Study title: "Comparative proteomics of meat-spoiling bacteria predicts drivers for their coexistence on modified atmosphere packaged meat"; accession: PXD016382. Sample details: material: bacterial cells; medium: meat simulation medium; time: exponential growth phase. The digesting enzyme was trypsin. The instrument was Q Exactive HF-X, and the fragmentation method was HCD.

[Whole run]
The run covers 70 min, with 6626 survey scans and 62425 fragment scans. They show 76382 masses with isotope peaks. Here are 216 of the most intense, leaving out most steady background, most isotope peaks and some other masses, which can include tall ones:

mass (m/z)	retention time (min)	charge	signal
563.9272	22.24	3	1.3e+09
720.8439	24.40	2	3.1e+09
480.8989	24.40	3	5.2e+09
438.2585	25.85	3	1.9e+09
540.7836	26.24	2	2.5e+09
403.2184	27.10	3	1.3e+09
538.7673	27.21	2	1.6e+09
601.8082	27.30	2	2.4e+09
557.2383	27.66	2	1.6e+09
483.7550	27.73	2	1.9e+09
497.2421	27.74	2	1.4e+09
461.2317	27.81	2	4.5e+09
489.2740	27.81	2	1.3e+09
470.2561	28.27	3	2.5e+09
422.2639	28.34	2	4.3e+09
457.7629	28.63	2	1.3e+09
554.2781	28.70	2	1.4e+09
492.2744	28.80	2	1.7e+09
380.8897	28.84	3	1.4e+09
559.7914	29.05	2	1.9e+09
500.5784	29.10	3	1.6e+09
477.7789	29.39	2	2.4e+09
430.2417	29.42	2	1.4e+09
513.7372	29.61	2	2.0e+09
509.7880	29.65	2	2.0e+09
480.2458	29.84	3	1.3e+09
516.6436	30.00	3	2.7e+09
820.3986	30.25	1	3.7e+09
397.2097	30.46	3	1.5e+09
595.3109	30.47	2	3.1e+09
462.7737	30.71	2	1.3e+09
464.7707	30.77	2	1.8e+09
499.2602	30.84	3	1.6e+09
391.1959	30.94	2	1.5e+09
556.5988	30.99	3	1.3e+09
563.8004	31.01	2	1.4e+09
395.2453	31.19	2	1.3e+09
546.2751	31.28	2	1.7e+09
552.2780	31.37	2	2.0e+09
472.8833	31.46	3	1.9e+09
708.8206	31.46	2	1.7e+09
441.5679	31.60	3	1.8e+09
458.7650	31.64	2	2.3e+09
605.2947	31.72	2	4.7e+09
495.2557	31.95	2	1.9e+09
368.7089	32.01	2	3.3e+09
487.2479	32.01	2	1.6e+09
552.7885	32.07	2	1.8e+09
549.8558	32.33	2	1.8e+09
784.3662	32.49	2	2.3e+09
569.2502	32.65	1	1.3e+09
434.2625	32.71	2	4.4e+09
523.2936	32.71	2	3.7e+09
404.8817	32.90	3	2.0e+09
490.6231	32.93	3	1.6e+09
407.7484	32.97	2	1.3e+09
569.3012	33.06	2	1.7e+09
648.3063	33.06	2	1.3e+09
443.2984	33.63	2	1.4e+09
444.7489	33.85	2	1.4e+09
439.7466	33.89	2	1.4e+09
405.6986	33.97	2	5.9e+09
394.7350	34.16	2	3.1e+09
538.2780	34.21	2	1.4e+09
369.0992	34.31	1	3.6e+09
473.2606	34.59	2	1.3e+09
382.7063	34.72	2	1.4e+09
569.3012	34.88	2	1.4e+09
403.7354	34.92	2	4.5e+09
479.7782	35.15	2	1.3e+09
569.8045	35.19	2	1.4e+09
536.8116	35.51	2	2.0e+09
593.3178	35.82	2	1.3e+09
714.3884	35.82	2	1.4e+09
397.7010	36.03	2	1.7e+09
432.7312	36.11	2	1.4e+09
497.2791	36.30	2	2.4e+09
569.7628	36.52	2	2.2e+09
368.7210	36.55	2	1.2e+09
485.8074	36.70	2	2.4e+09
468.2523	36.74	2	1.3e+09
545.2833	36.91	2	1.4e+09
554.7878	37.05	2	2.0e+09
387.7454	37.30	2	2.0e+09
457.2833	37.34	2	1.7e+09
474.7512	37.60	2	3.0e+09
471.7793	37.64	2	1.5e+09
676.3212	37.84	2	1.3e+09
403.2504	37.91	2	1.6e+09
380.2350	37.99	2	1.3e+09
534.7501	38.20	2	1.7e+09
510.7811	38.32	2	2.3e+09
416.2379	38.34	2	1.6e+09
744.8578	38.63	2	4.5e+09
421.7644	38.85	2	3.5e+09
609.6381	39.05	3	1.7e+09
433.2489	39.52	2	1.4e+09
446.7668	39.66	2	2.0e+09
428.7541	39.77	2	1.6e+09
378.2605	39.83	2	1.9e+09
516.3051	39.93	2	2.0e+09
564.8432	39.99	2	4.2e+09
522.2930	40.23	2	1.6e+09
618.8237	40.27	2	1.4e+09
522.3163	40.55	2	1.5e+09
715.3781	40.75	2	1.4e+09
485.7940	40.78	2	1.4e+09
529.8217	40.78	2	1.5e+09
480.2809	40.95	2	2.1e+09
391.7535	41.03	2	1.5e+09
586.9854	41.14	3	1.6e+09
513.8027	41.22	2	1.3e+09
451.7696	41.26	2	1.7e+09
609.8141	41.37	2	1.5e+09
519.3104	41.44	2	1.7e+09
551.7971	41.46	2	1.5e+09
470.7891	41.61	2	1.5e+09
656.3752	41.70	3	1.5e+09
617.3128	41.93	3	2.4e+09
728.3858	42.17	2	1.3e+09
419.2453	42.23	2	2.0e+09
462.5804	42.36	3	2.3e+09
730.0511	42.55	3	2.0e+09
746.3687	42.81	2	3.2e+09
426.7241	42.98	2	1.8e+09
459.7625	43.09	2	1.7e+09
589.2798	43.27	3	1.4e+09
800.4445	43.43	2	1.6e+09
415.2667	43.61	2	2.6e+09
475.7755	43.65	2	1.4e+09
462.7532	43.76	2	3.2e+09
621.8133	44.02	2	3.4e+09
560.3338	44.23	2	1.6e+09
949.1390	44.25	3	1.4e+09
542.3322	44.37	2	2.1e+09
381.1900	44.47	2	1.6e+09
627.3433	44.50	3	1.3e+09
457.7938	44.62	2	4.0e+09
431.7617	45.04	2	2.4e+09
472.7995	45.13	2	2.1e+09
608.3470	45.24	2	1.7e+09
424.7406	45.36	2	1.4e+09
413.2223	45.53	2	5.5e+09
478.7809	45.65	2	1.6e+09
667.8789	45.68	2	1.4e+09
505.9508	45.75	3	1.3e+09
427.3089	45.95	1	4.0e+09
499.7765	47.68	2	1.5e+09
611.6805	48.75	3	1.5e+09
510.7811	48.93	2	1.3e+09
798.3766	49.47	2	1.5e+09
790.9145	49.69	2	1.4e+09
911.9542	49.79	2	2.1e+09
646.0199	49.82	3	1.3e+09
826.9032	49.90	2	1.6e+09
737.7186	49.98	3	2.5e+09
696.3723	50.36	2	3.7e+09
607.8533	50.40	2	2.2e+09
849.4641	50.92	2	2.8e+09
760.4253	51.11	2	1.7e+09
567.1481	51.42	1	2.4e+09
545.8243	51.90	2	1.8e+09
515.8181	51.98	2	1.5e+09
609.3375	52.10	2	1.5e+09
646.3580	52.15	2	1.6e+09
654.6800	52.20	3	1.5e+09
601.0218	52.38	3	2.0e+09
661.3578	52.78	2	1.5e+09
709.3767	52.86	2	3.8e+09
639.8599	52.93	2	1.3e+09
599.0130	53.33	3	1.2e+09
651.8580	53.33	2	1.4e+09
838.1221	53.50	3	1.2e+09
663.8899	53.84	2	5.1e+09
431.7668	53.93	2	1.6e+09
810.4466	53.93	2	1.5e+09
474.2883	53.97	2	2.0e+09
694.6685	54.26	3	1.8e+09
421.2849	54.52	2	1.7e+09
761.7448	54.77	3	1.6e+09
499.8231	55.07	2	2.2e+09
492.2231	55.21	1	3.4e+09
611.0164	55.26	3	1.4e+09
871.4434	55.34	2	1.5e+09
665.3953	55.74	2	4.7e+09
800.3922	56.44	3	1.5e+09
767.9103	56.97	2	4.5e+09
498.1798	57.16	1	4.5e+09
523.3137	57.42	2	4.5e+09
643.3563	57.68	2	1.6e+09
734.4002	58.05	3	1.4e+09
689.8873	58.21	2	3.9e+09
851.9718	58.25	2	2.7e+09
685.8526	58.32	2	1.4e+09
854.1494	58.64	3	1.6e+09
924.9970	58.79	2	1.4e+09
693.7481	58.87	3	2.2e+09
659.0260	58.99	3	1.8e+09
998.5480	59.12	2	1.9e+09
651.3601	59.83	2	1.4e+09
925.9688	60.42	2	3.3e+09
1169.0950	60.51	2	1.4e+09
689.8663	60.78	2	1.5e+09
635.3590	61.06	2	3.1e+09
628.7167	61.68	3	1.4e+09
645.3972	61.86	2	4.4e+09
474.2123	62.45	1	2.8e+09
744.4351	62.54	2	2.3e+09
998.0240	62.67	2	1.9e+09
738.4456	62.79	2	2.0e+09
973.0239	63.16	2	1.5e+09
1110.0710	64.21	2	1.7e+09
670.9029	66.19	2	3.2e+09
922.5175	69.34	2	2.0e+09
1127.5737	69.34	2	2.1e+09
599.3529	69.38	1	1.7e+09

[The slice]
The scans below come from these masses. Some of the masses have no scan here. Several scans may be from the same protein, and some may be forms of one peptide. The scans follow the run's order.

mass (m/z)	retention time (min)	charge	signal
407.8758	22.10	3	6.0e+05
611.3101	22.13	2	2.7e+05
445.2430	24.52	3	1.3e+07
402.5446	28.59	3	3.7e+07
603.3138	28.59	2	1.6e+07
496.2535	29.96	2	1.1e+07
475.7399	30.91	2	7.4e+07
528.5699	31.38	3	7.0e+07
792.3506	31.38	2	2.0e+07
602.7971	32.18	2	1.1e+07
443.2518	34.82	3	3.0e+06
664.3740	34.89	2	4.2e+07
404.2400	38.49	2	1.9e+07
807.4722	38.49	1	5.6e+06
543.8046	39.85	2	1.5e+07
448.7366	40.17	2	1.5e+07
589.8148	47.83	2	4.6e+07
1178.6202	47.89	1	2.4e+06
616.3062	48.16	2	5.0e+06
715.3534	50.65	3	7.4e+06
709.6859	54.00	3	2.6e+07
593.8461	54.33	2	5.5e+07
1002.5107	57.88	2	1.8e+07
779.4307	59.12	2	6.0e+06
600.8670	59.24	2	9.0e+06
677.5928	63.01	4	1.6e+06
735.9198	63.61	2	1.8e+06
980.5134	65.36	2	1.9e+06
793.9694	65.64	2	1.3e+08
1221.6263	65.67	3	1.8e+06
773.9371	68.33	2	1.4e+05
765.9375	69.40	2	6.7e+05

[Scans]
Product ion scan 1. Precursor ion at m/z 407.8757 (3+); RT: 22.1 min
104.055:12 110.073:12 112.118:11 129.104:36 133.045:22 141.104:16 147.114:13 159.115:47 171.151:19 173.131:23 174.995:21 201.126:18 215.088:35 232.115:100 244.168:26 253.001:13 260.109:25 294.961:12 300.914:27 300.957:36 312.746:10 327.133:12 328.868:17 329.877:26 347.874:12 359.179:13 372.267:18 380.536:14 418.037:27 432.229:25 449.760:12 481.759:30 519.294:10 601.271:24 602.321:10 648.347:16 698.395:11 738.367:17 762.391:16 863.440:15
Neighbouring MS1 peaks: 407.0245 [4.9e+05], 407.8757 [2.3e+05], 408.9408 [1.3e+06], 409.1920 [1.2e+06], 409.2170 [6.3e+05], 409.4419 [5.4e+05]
Top hit: C[+57.0215]VVTNEM[+15.9949]KPK (almost certain, 99%)
Source protein: YlxR family protein (RAK27_05620, A0AAW9JRI5)
Explained peaks: Imm-M at 104.055; y1-H2O at 129.104; a1 at 133.045; y1 at 147.114; a2 at 232.115; y2 at 244.168; b2 at 260.109; b3 at 359.179; y3 at 372.267; y8-CH4SO 2+ at 449.760; y8 2+ at 481.759; y5 at 648.347; y6-CH4SO at 698.395; y6 at 762.391; y7 at 863.440

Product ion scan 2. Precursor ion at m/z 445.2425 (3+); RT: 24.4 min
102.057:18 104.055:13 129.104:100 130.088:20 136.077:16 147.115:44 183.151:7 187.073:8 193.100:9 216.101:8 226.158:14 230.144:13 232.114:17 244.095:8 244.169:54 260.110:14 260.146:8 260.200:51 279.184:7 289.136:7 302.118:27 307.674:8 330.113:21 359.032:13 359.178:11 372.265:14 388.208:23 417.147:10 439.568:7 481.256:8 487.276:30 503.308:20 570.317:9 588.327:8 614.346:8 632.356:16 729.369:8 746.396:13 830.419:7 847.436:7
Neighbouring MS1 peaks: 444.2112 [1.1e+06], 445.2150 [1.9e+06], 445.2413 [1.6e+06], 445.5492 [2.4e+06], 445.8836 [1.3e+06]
Compared with scan 1, the neutral mass is about 112.10 Da heavier. The peaks in common include that scan's y1, y2 and y3.
Top hit: KC[+57.0215]VVTNEMKPK (almost certain, 99%)
Source protein: YlxR family protein (RAK27_05620, A0AAW9JRI5)
Explained peaks: Imm-E at 102.057; Imm-M at 104.055; y1-H2O at 129.104; y1-NH3 at 130.088; y1 at 147.115; TN internal at 216.101; y2-H2O at 226.158; C[+57.0215]V-CO internal at 232.114; NE internal at 244.095; y2 at 244.169; C[+57.0215]V internal at 260.110; MK internal at 260.146; b2 at 289.136; y5-H2O 2+ at 307.674; C[+57.0215]VV internal at 359.178; y3 at 372.265; b3 at 388.208; prec-NH3 3+ at 439.568; b4 at 487.276; y4 at 503.308; b5-H2O at 570.317; b5 at 588.327; y5-H2O at 614.346; y5 at 632.356; y6-NH3 at 729.369; y6 at 746.396; y7-NH3 at 830.419

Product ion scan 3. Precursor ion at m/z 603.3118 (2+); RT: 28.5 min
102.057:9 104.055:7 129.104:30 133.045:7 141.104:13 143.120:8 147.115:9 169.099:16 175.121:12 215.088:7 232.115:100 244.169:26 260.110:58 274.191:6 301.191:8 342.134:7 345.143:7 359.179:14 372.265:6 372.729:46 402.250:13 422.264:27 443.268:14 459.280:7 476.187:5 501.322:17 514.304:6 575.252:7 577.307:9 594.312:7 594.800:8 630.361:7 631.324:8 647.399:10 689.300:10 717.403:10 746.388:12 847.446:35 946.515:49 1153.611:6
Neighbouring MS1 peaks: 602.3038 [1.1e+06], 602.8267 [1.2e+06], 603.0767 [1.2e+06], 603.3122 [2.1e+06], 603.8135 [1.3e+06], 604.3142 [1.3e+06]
Relative to scan 1, the neutral mass is about 16.00 Da lighter. The peaks in common include scan 1's b2, b3, y1, y2 and y3. Moved by the same mass: scan 1's y7 to 847.446.
Top hit: C[+57.0215]VVTNEMKPK (almost certain, 99%)
Source protein: YlxR family protein (RAK27_05620, A0AAW9JRI5)
Explained peaks: Imm-E at 102.057; Imm-M at 104.055; y1-H2O at 129.104; a1 at 133.045; y1 at 147.115; a2 at 232.115; y2 at 244.169; b2 at 260.110; TNE internal at 345.143; b3 at 359.179; y3 at 372.265; TNEM internal at 476.187; prec-H2O 2+ at 594.312; prec-NH3 2+ at 594.800; y7 at 847.446; y8 at 946.515

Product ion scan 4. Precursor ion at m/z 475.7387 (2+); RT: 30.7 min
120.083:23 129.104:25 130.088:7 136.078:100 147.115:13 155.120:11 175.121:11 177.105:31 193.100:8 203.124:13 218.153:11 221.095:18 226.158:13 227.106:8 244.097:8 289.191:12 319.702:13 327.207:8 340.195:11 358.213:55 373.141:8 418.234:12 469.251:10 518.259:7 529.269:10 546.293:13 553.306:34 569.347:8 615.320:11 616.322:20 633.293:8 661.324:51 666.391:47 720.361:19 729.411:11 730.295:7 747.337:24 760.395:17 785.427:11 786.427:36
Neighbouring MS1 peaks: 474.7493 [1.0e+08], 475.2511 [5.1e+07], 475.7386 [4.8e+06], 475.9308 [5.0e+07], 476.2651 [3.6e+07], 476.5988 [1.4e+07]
Top hit: unassigned

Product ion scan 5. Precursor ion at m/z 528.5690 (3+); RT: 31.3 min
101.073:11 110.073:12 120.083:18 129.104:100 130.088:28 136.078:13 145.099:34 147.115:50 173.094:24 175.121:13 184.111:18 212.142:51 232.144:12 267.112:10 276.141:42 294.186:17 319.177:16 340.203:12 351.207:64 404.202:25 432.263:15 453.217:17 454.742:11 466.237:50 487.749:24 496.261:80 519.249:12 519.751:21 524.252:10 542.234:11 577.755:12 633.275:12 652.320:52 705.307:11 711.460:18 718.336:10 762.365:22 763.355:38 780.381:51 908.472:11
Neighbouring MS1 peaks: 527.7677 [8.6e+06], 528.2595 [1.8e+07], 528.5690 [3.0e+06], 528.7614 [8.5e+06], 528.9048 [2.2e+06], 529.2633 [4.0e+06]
Top hit: TAEQASDYGHSFDR (highly likely, 90%)
Source protein: Endoribonuclease YbeY (ybeY, A0AAW9JR40)
Explained peaks: Imm-Q at 101.073; Imm-H at 110.073; Imm-F at 120.083; Imm-Y at 136.078; a2 at 145.099; b2 at 173.094; y1 at 175.121; y4 at 524.252; y9 2+ at 542.234; y10 2+ at 577.755; y11-NH3 2+ at 633.275; y6 at 718.336

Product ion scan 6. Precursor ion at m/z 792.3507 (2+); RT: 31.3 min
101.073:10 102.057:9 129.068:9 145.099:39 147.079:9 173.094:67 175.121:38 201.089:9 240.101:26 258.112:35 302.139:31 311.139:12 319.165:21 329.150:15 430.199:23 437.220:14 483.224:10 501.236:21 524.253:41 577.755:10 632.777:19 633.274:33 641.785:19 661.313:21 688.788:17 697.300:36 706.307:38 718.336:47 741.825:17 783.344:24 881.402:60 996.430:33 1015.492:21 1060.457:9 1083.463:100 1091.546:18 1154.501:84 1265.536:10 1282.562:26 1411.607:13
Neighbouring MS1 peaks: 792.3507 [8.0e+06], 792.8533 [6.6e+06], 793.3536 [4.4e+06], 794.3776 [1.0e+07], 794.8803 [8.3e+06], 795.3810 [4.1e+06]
Same neutral mass as scan 5, in a different charge state and at about the same time. Recurring here: that scan's b2, y1, y4, y6 and y10 2+.
Top hit: TAEQASDYGHSFDR (almost certain, 99%)
Source protein: Endoribonuclease YbeY (ybeY, A0AAW9JR40)
Explained peaks: Imm-Q at 101.073; Imm-E at 102.057; a2 at 145.099; b2 at 173.094; y1 at 175.121; AE internal at 201.089; EQ-H2O internal at 240.101; EQ internal at 258.112; b3 at 302.139; AEQ-H2O internal at 311.139; AEQ internal at 329.150; b4 at 430.199; y3 at 437.220; b5-H2O at 483.224; b5 at 501.236; y4 at 524.253; y10 2+ at 577.755; y11-H2O 2+ at 632.777; y11-NH3 2+ at 633.274; y11 2+ at 641.785; y5 at 661.313; y12-H2O 2+ at 697.300; y12 2+ at 706.307; y6 at 718.336; y13 2+ at 741.825; prec-H2O 2+ at 783.344; y7 at 881.402; y8 at 996.430; y9 at 1083.463; y10 at 1154.501; y11-NH3 at 1265.536; y11 at 1282.562; y12 at 1411.607

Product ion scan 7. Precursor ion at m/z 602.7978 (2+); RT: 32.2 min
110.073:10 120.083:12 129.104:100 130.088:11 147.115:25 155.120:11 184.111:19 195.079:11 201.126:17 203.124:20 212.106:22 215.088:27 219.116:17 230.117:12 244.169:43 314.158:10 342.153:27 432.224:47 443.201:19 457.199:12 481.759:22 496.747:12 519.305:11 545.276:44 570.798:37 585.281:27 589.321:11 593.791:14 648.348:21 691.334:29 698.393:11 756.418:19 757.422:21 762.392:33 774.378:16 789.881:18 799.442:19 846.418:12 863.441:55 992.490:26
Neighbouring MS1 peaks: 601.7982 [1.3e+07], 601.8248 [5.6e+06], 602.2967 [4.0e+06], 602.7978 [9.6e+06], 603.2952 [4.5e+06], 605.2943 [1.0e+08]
Against scan 1, this peptide measures about 17.02 Da lighter. Recurring here: that scan's y1, y2, y5, y6, y7 and y8 2+. Moved by the same mass: that scan's b3 to 342.153.
Top hit: C[+39.9949]VVTNEM[+15.9949]KPK (more likely than not, 75%)
Source protein: YlxR family protein (RAK27_05620, A0AAW9JRI5), if the peptide is right
Explained peaks: y1-H2O at 129.104; y1-NH3 at 130.088; y1 at 147.115; VT internal at 201.126; a2 at 215.088; y2 at 244.169; a3 at 314.158; b3 at 342.153; y7 2+ at 432.224; b4 at 443.201; y8 2+ at 481.759; y4 at 519.305; prec-CH4SO 2+ at 570.798; prec-H2O 2+ at 593.791; y5 at 648.348; y6-CH4SO at 698.393; y6 at 762.392; y7-CH4SO at 799.442; y7-NH3 at 846.418; y7 at 863.441

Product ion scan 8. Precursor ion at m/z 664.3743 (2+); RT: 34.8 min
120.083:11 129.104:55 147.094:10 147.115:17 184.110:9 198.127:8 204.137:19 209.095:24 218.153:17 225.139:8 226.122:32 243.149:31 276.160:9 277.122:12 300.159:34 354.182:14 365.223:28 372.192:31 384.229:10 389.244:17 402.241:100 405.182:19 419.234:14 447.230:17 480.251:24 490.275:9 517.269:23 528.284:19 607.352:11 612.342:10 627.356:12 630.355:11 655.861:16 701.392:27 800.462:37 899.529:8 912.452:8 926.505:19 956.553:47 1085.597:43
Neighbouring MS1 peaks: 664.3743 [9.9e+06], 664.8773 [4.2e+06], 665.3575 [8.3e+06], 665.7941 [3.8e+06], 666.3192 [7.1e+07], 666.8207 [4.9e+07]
Top hit: NKEGVVAIDPTGK (almost certain, 99%)
Source protein: YlxR family protein (RAK27_05620, A0AAW9JRI5)
Explained peaks: y1-H2O at 129.104; y1 at 147.115; y2 at 204.137; b2-H2O at 225.139; b2-NH3 at 226.122; b2 at 243.149; AID internal at 300.159; b3-H2O at 354.182; b3 at 372.192; y4-H2O at 384.229; y4 at 402.241; y5 at 517.269; b5 at 528.284; y12 2+ at 607.352; y6-H2O at 612.342; b6 at 627.356; y6 at 630.355; prec-NH3 2+ at 655.861; y7 at 701.392; y8 at 800.462; y9 at 899.529; b9 at 926.505; y10 at 956.553; y11 at 1085.597

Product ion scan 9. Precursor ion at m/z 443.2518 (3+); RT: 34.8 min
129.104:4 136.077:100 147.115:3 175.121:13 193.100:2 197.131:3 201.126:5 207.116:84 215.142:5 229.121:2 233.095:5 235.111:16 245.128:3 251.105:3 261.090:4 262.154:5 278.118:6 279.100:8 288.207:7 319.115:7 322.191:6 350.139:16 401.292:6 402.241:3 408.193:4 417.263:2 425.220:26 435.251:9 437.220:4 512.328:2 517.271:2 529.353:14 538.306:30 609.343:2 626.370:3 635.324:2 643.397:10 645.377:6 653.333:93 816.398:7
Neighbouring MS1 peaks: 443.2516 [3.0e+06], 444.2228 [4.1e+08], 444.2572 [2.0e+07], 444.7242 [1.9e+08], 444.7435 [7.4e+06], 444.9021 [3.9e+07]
The same neutral mass as scan 8, at another charge and at about the same time. The peaks in common include scan 8's y1, y4 and y5.
Top hit: NKEGVVAIDPTGK (highly likely, 90%)
Source protein: YlxR family protein (RAK27_05620, A0AAW9JRI5)
Explained peaks: y1 at 147.115; y4 at 402.241; y5 at 517.271; b6-H2O at 609.343

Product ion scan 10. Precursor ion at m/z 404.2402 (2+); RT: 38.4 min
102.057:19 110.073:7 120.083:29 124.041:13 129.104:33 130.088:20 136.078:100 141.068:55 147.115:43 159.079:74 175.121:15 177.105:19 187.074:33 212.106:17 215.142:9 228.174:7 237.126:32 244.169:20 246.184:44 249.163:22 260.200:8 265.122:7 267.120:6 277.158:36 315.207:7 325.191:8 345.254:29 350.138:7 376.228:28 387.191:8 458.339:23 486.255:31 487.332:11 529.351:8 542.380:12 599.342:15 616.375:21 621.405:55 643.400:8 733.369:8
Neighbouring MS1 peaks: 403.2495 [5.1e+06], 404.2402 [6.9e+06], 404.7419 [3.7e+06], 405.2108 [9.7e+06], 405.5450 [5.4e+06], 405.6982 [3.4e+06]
Top hit: GEYLVVK (almost certain, 99%)
Source protein: GyrI-like domain-containing protein (RAK27_00725, A0AAW9JRG8)
Explained peaks: Imm-E at 102.057; y1-H2O at 129.104; y1-NH3 at 130.088; Imm-Y at 136.078; y1 at 147.115; a2 at 159.079; b2 at 187.074; y2-H2O at 228.174; y2 at 246.184; YL-CO internal at 249.163; YL internal at 277.158; y3 at 345.254; b3 at 350.138; YLV internal at 376.228; y4 at 458.339; y5 at 621.405

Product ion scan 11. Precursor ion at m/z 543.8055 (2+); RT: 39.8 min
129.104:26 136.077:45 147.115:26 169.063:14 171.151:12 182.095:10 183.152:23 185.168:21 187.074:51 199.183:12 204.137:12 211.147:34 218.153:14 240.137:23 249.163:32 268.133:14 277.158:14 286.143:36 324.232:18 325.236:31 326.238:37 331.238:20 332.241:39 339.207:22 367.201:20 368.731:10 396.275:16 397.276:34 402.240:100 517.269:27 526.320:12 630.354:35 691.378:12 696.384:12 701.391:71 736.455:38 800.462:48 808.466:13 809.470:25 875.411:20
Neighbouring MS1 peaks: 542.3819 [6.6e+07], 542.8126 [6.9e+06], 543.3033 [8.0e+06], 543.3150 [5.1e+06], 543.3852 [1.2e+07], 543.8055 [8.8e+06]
Top hit: EGVVAIDPTGK as its M+1 isotope (almost certain, 99%)
Source protein: YlxR family protein (RAK27_05620, A0AAW9JRI5)
Explained peaks: y1-H2O at 129.104; y1 at 147.115; b2-H2O at 169.063; b2 at 187.074; y2 at 204.137; b3-H2O at 268.133; b3 at 286.143; b4-H2O at 367.201; y4 at 402.240; y5 at 517.269; y6 at 630.354; y7 at 701.391; y8 at 800.462

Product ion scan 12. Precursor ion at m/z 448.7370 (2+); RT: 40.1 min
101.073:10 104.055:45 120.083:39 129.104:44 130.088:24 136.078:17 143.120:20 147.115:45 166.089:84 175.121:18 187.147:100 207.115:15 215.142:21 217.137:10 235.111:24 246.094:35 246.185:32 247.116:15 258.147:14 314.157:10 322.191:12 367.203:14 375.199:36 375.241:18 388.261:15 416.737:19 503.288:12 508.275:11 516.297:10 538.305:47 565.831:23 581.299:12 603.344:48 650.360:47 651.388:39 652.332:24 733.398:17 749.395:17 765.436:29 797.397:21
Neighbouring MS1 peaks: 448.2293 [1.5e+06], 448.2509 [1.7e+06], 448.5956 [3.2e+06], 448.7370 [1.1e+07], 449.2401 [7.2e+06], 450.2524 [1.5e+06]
Top hit: VM[+15.9949]FDLQK (almost certain, 99%)
Source protein: Endoribonuclease YbeY (ybeY, A0AAW9JR40)
Explained peaks: Imm-Q at 101.073; Imm-M at 104.055; Imm-F at 120.083; y1-H2O at 129.104; y1-NH3 at 130.088; y1 at 147.115; b2 at 247.116; y2-NH3 at 258.147; y3 at 388.261; prec-CH4SO 2+ at 416.737; y4 at 503.288; y5 at 650.360; y6-CH4SO at 733.398; y6 at 797.397

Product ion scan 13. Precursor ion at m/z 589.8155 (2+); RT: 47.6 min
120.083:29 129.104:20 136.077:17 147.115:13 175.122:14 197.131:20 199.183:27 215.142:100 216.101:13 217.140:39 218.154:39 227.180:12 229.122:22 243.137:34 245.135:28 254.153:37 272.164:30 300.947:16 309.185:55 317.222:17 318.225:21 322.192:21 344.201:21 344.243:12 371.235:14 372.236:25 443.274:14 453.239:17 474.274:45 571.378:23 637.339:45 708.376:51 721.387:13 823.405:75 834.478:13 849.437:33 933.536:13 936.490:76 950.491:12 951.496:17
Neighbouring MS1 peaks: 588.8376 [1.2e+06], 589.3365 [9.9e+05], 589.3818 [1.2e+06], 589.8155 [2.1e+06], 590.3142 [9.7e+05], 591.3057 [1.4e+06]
Top hit: EILDAYGLER (almost certain, 99%)
Source protein: Endoribonuclease YbeY (ybeY, A0AAW9JR40)
Explained peaks: Imm-Y at 136.077; y1 at 175.122; IL-CO internal at 199.183; a2 at 215.142; IL internal at 227.180; LD internal at 229.122; b2 at 243.137; b4-H2O at 453.239; y4 at 474.274; y5 at 637.339; y6 at 708.376; y7 at 823.405; y8 at 936.490

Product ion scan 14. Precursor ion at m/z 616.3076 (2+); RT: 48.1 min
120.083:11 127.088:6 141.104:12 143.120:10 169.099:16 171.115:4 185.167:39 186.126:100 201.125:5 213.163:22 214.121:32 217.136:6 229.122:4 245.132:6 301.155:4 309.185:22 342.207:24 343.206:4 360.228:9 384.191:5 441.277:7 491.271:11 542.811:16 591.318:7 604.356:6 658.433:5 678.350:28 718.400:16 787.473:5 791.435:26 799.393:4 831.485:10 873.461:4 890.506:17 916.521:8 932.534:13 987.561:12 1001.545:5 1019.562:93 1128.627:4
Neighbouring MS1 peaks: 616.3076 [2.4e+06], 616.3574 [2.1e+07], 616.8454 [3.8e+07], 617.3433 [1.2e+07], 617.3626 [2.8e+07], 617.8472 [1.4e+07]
Top hit: GLDFSTSTFEK (about even, 40%)
Source protein: Pentapeptide repeat-containing protein (RAK27_06300, A0AAW9JRW8), if the peptide is right
Explained peaks: Imm-F at 120.083; a2 at 143.120; b2 at 171.115; y7 at 799.393

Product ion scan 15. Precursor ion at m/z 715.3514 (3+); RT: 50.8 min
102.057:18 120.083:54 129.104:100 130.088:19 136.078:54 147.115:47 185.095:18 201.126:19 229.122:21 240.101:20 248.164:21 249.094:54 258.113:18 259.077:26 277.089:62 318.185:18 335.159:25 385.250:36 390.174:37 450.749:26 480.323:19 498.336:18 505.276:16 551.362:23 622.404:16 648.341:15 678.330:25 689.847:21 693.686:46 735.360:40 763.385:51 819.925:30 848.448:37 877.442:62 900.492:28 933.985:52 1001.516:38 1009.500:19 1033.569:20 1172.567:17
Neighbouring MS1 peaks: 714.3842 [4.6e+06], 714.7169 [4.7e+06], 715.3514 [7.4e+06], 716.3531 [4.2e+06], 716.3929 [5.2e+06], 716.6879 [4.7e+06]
Top hit: M[+15.9949]ELDLFDETGKITEEQTK as its M+1 isotope (almost certain, 99%)
Source protein: Endoribonuclease YbeY (ybeY, A0AAW9JR40)
Explained peaks: Imm-E at 102.057; Imm-F at 120.083; y1-H2O at 129.104; y1-NH3 at 130.088; y1 at 147.115; LD-CO internal at 201.126; LD internal at 229.122; EQ-H2O internal at 240.101; y2 at 248.164; a2 at 249.094; EQ internal at 258.113; b2-H2O at 259.077; b2 at 277.089; b3 at 390.174; y12 2+ at 689.847; prec-CH4SO 3+ at 693.686; y6 at 735.360; y13 2+ at 763.385; y14 2+ at 819.925; y7 at 848.448; y15 2+ at 877.442; y16 2+ at 933.985; y9 at 1033.569

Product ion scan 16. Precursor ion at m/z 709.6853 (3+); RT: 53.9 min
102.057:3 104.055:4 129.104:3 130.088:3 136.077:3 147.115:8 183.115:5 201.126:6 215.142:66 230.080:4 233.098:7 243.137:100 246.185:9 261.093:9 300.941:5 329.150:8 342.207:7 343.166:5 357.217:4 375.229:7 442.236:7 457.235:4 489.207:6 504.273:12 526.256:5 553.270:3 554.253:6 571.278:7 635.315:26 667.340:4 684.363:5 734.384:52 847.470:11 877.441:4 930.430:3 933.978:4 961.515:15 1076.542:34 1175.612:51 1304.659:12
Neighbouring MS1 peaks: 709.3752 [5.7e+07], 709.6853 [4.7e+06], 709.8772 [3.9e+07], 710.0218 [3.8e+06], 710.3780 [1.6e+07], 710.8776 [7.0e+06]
Top hit: MELDLFDETGKITEEQTK (about even, 60%)
Source protein: Endoribonuclease YbeY (ybeY, A0AAW9JR40), if the peptide is right
Explained peaks: Imm-E at 102.057; Imm-M at 104.055; y1-H2O at 129.104; y1-NH3 at 130.088; y1 at 147.115; a2 at 233.098; b2 at 261.093; b4 at 489.207; y15 2+ at 877.441; y16 2+ at 933.978
Further peaks fit a co-eluting peptide: IEVDNIVMEEVK, charge 2, m/z 709.37; its peaks: b2 at 243.137; y2 at 246.185; b3 at 342.207; y3 at 375.229; b4 at 457.235; y4 at 504.273; b5 at 571.278; y5 at 635.315; b6 at 684.363; y6 at 734.384; y7 at 847.470; y8 at 961.515; y9 at 1076.542; y10 at 1175.612; y11 at 1304.659

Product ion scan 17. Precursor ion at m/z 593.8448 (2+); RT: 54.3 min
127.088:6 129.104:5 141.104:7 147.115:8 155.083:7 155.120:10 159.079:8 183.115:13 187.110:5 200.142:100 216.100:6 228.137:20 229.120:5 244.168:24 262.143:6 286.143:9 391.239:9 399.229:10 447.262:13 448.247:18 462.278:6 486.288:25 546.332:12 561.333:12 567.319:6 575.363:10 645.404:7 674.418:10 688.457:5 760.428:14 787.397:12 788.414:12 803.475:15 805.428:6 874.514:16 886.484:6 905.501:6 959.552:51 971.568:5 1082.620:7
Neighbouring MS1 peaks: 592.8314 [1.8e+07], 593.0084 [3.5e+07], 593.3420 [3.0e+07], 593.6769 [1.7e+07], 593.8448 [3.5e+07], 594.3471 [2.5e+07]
Top hit: NIGDIIISVDK (almost certain, 99%)
Source protein: Endoribonuclease YbeY (ybeY, A0AAW9JR40)
Explained peaks: y1-H2O at 129.104; y1 at 147.115; SV internal at 187.110; a2 at 200.142; b2 at 228.137; DI internal at 229.120; y2 at 262.143; IGD internal at 286.143; IGDI internal at 399.229; y4 at 448.247; y5 at 561.333; y6 at 674.418; y9 at 959.552
Further peaks fit a co-eluting peptide: TGGPADILAFPK, charge 2, m/z 593.83; its peaks: b2 at 159.079; b3 at 216.100; y2 at 244.168; y3 at 391.239; y4 at 462.278; y5 at 575.363; y7 at 803.475; y8 at 874.514; y9 at 971.568

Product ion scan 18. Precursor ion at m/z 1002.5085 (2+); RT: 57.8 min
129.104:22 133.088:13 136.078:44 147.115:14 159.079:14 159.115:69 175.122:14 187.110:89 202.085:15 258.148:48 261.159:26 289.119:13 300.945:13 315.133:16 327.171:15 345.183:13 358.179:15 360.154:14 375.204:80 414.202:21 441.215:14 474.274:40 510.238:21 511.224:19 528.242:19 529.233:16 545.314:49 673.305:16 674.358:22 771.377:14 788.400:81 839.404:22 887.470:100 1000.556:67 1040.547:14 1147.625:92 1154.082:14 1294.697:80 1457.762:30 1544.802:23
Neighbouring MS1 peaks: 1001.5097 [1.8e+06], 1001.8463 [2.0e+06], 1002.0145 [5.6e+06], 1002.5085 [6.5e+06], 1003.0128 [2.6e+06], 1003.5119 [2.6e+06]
Top hit: SVASNSYFFIVNEAVNNK as its M+1 isotope (almost certain, 99%)
Source protein: GyrI-like domain-containing protein (RAK27_00725, A0AAW9JRG8)
Explained peaks: y1-H2O at 129.104; Imm-Y at 136.078; y1 at 147.115; AS internal at 159.079; a2 at 159.115; b2 at 187.110; SN internal at 202.085; b3 at 258.148; y2 at 261.159; SNS internal at 289.119; NEA internal at 315.133; b4-H2O at 327.171; b4 at 345.183; y3-NH3 at 358.179; ASNS internal at 360.154; y3 at 375.204; VNEA internal at 414.202; b5-H2O at 441.215; y4 at 474.274; b6-NH3 at 529.233; y5 at 545.314; y6 at 674.358; y7-NH3 at 771.377; y7 at 788.400; y8 at 887.470; y9 at 1000.556; y10 at 1147.625; y11 at 1294.697; y12 at 1457.762; y13 at 1544.802

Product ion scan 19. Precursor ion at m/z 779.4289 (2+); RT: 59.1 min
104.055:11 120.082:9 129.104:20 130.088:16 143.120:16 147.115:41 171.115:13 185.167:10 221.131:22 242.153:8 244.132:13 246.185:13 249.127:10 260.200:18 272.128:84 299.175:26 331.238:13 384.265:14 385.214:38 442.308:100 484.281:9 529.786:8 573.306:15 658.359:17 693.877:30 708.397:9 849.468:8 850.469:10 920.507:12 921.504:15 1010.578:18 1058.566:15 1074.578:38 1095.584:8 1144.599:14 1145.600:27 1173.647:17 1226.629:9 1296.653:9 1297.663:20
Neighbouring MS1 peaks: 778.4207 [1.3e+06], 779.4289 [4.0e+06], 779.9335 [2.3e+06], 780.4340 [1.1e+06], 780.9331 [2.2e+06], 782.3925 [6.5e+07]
Top hit: DGVLVGEM[+15.9949]WIPVVK (highly likely, 90%)
Source protein: GyrI-like domain-containing protein (RAK27_00725, A0AAW9JRG8)
Explained peaks: Imm-M at 104.055; y1-H2O at 129.104; y1-NH3 at 130.088; y1 at 147.115; a3 at 244.132; y2 at 246.185; b3 at 272.128; b4 at 385.214; y4 at 442.308; b5 at 484.281; y9-CH4SO at 1010.578; y9 at 1074.578; y10 at 1173.647

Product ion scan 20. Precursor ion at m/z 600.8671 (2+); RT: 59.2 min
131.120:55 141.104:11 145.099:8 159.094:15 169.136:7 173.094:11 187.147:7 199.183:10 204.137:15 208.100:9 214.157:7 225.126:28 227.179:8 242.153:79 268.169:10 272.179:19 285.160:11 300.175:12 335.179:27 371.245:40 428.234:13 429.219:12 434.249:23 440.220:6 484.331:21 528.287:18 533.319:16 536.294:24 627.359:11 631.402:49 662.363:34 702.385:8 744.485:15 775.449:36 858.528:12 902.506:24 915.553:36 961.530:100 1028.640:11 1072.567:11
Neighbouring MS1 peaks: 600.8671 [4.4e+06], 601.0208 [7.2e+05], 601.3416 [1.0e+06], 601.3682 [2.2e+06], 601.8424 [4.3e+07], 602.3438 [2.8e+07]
Top hit: ATLGNLFIPRV (almost certain, 99%)
Source protein: Ornithine carbamoyltransferase (argF, A0AAW9K323)
Explained peaks: a2 at 145.099; b2 at 173.094; b3-H2O at 268.169; LGN internal at 285.160; y3 at 371.245; b5-NH3 at 440.220; y4 at 484.331; b10-H2O 2+ at 533.319; y5 at 631.402; y6 at 744.485; y7 at 858.528; y8 at 915.553; y9 at 1028.640

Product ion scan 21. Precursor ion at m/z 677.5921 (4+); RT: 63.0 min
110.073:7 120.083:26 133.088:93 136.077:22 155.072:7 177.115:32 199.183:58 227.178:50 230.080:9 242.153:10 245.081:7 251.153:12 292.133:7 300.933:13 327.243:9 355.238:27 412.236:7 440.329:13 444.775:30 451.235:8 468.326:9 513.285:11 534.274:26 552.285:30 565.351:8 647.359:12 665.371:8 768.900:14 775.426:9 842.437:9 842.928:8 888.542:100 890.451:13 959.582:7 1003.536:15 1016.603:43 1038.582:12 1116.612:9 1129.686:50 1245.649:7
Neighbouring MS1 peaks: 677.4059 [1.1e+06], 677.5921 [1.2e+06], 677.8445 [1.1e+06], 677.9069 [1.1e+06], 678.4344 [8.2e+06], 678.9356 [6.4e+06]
Top hit: HLEATINDEFYQELLDYVTHQK as its M+1 isotope (almost certain, 98%)
Source protein: YlxR family protein (RAK27_05620, A0AAW9JRI5)
Explained peaks: Imm-H at 110.073; Imm-F at 120.083; Imm-Y at 136.077; b2 at 251.153; y3 at 412.236; b4 at 451.235; y4 at 513.285; b5-H2O at 534.274; b5 at 552.285; b6-H2O at 647.359; b6 at 665.371; y12 2+ at 768.900; y6 at 775.426; y13 2+ at 842.437; y7 at 890.451; y8 at 1003.536; y9 at 1116.612

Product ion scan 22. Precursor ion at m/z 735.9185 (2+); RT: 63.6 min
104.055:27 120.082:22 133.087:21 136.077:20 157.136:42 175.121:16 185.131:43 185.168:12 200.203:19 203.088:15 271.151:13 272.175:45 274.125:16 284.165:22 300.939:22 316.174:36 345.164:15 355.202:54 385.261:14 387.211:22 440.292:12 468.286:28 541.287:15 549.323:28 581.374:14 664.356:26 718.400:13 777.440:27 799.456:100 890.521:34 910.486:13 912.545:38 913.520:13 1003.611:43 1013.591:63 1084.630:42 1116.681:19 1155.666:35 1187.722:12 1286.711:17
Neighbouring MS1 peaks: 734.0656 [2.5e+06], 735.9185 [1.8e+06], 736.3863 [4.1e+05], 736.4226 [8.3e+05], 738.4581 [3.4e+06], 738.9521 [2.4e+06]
Top hit: AIMAATLGN[-17.0265]LFIPR (more likely than not, 70%)
Source protein: Ornithine carbamoyltransferase (argF, A0AAW9K323), if the peptide is right
Explained peaks: Imm-M at 104.055; Imm-F at 120.082; a2 at 157.136; y1 at 175.121; b2 at 185.131; MA internal at 203.088; y2 at 272.175; MAA internal at 274.125; b3 at 316.174; y3 at 385.261; b4 at 387.211; b6-H2O at 541.287; y7 at 799.456; y8 at 912.545; y9 at 1013.591; y10 at 1084.630; y11 at 1155.666; y12 at 1286.711

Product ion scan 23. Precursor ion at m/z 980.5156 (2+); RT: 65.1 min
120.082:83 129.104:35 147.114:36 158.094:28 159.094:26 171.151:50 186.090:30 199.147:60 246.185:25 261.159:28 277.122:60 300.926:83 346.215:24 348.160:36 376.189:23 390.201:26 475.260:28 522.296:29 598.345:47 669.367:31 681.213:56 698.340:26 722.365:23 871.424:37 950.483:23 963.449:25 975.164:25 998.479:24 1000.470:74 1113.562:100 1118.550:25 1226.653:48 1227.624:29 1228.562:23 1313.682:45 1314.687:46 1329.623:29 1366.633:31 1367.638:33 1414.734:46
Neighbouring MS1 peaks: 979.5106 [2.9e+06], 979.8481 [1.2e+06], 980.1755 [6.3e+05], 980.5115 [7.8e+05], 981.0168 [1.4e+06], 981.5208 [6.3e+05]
Top hit: VVFEATSLIESDFFEVK (almost certain, 99%)
Source protein: Pentapeptide repeat-containing protein (RAK27_06300, A0AAW9JRW8)
Explained peaks: Imm-F at 120.082; y1-H2O at 129.104; y1 at 147.114; a2 at 171.151; b2 at 199.147; y2 at 246.185; FE internal at 277.122; b3 at 346.215; FEA internal at 348.160; VFE internal at 376.189; b4 at 475.260; y4 at 522.296; y5 at 669.367; y7 at 871.424; y8 at 1000.470; y9 at 1113.562; y10 at 1226.653; y11 at 1313.682; y11 13C at 1314.687; y12 at 1414.734

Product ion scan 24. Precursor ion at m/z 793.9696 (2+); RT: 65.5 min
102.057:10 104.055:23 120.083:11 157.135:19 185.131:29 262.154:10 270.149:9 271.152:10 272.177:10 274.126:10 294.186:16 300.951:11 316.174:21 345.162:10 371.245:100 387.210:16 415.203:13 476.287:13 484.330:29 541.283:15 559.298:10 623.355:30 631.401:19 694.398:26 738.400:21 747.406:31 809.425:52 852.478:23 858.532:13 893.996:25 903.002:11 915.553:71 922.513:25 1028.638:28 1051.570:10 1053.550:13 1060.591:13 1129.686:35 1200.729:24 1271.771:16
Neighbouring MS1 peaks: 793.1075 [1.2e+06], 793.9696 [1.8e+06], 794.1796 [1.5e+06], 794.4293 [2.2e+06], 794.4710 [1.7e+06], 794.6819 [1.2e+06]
Compared with scan 20, the neutral mass is about 386.20 Da heavier. The peaks in common include scan 20's y3, y4, y5, y7, y8 and y9. Shifted by that mass: scan 20's b2 to 559.298 (b6 here).
Top hit: AIMAATLGNLFIPRV (almost certain, 99%)
Source protein: Ornithine carbamoyltransferase (argF, A0AAW9K323)
Explained peaks: Imm-M at 104.055; Imm-F at 120.083; a2 at 157.135; b2 at 185.131; MAA internal at 274.126; b3 at 316.174; y3 at 371.245; b4 at 387.210; y4 at 484.330; b6-H2O at 541.283; b6 at 559.298; y5 at 631.401; y7 at 858.532; y8 at 915.553; y9 at 1028.638; y10 at 1129.686; y11 at 1200.729; y12 at 1271.771

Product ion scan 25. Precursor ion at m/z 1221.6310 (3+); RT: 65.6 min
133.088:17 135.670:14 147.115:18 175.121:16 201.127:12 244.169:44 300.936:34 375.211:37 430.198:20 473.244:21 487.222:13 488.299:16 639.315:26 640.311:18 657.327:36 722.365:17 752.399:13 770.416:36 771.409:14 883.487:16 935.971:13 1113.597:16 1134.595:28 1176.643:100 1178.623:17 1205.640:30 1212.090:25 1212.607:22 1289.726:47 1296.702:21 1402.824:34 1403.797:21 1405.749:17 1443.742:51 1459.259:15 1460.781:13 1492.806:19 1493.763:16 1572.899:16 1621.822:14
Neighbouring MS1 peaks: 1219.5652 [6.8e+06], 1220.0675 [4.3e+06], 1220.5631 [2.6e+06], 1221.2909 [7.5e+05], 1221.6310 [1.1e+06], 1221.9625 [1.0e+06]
Top hit: none found

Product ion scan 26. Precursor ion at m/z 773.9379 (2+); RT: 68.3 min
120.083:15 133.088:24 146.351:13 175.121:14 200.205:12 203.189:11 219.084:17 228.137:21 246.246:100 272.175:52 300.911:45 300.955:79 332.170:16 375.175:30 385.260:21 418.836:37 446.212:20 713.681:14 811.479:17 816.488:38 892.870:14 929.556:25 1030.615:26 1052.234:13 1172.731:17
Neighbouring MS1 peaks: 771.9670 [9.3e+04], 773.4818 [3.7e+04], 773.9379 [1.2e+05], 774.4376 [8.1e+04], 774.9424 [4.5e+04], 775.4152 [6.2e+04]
Top hit: [+43.0058]-AIM[+15.9949]AATLGNLFIPR (highly likely, 85%)
Source protein: Ornithine carbamoyltransferase (argF, A0AAW9K323)
Explained peaks: Imm-F at 120.083; y1 at 175.121; b2 at 228.137; y2 at 272.175; IM[+15.9949]A internal at 332.170; b3 at 375.175; y3 at 385.260; b4 at 446.212; y7 at 816.488; y9 at 1030.615

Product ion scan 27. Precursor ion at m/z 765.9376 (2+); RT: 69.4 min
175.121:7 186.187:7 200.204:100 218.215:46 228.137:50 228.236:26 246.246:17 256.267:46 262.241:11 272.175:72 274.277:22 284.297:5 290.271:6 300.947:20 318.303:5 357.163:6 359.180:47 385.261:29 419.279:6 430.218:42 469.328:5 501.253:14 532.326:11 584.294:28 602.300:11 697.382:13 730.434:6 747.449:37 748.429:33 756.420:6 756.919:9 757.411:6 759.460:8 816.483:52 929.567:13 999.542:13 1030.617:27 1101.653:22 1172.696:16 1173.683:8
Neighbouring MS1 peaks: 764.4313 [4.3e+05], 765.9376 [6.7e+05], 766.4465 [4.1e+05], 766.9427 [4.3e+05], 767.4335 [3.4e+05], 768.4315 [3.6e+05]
Against scan 26, the neutral mass is about 16.00 Da lighter. The peaks in common include scan 26's b2, y1, y2, y3, y7 and y9. Moved by the same mass: scan 26's b3 to 359.180, b4 to 430.218.
Top hit: [+43.0058]-AIMAATLGNLFIPR (highly likely, 90%)
Source protein: Ornithine carbamoyltransferase (argF, A0AAW9K323)
Explained peaks: y1 at 175.121; b2 at 228.137; y2 at 272.175; b3 at 359.180; y3 at 385.261; b4 at 430.218; b5 at 501.253; y4 at 532.326; b6-H2O at 584.294; b6 at 602.300; b7-H2O at 697.382; y6 at 759.460; y7 at 816.483; y8 at 929.567; b10 at 999.542; y9 at 1030.617; y10 at 1101.653; y11 at 1172.696

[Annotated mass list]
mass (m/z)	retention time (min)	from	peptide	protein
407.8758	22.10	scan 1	C[+57.0215]VVTNEM[+15.9949]KPK	YlxR family protein (A0AAW9JRI5)
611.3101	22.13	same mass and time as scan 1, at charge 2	C[+57.0215]VVTNEM[+15.9949]KPK	YlxR family protein (A0AAW9JRI5)
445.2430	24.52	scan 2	KC[+57.0215]VVTNEMKPK	YlxR family protein (A0AAW9JRI5)
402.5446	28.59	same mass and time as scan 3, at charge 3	C[+57.0215]VVTNEMKPK	YlxR family protein (A0AAW9JRI5)
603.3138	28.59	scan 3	C[+57.0215]VVTNEMKPK	YlxR family protein (A0AAW9JRI5)
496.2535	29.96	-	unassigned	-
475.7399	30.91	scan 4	unassigned	-
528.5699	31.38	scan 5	TAEQASDYGHSFDR	ybeY
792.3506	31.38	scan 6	TAEQASDYGHSFDR	ybeY
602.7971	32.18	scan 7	C[+39.9949]VVTNEM[+15.9949]KPK (uncertain)	YlxR family protein (A0AAW9JRI5), if the peptide is right
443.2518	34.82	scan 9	NKEGVVAIDPTGK	YlxR family protein (A0AAW9JRI5)
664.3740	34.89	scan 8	NKEGVVAIDPTGK	YlxR family protein (A0AAW9JRI5)
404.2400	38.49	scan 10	GEYLVVK	GyrI-like domain-containing protein (A0AAW9JRG8)
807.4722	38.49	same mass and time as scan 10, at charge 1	GEYLVVK	GyrI-like domain-containing protein (A0AAW9JRG8)
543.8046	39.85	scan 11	EGVVAIDPTGK as its M+1 isotope	YlxR family protein (A0AAW9JRI5)
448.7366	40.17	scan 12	VM[+15.9949]FDLQK	ybeY
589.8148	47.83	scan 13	EILDAYGLER	ybeY
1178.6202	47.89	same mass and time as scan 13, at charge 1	EILDAYGLER	ybeY
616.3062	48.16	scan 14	GLDFSTSTFEK (only a guess)	Pentapeptide repeat-containing protein (A0AAW9JRW8), if the peptide is right
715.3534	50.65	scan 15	M[+15.9949]ELDLFDETGKITEEQTK as its M+1 isotope	ybeY
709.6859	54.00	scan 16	MELDLFDETGKITEEQTK (uncertain)	ybeY, if the peptide is right
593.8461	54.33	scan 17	NIGDIIISVDK	ybeY
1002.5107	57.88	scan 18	SVASNSYFFIVNEAVNNK as its M+1 isotope	GyrI-like domain-containing protein (A0AAW9JRG8)
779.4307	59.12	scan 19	DGVLVGEM[+15.9949]WIPVVK	GyrI-like domain-containing protein (A0AAW9JRG8)
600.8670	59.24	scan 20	ATLGNLFIPRV	argF
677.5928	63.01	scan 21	HLEATINDEFYQELLDYVTHQK as its M+1 isotope	YlxR family protein (A0AAW9JRI5)
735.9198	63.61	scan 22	AIMAATLGN[-17.0265]LFIPR (uncertain)	argF, if the peptide is right
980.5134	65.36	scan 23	VVFEATSLIESDFFEVK	Pentapeptide repeat-containing protein (A0AAW9JRW8)
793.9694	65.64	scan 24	AIMAATLGNLFIPRV	argF
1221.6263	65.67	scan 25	unassigned	-
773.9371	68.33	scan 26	[+43.0058]-AIM[+15.9949]AATLGNLFIPR	argF
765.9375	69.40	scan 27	[+43.0058]-AIMAATLGNLFIPR	argF

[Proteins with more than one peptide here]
- Scans 1, 2, 3, 8, 9, 11 and 21: 5 peptides of YlxR family protein (RAK27_05620, A0AAW9JRI5). These scans cover residues 10-20, 29-41 and 68-89 of its 94 residues. Scan 7 may belong here too.
- Scans 5, 6, 12, 13, 15 and 17: 5 peptides of Endoribonuclease YbeY (ybeY, A0AAW9JR40). These scans cover residues 1-18, 92-116 and 142-158 of its 158 residues. Scan 16 may belong here too.
- Scans 10, 18 and 19: 3 peptides of GyrI-like domain-containing protein (RAK27_00725, A0AAW9JRG8). These scans cover residues 53-70, 95-101 and 145-158 of its 159 residues.
- Scans 20, 24, 26 and 27: 3 peptides of Ornithine carbamoyltransferase (argF, A0AAW9K323). These scans cover residues 324-338 of its 338 residues. Scan 22 may belong here too.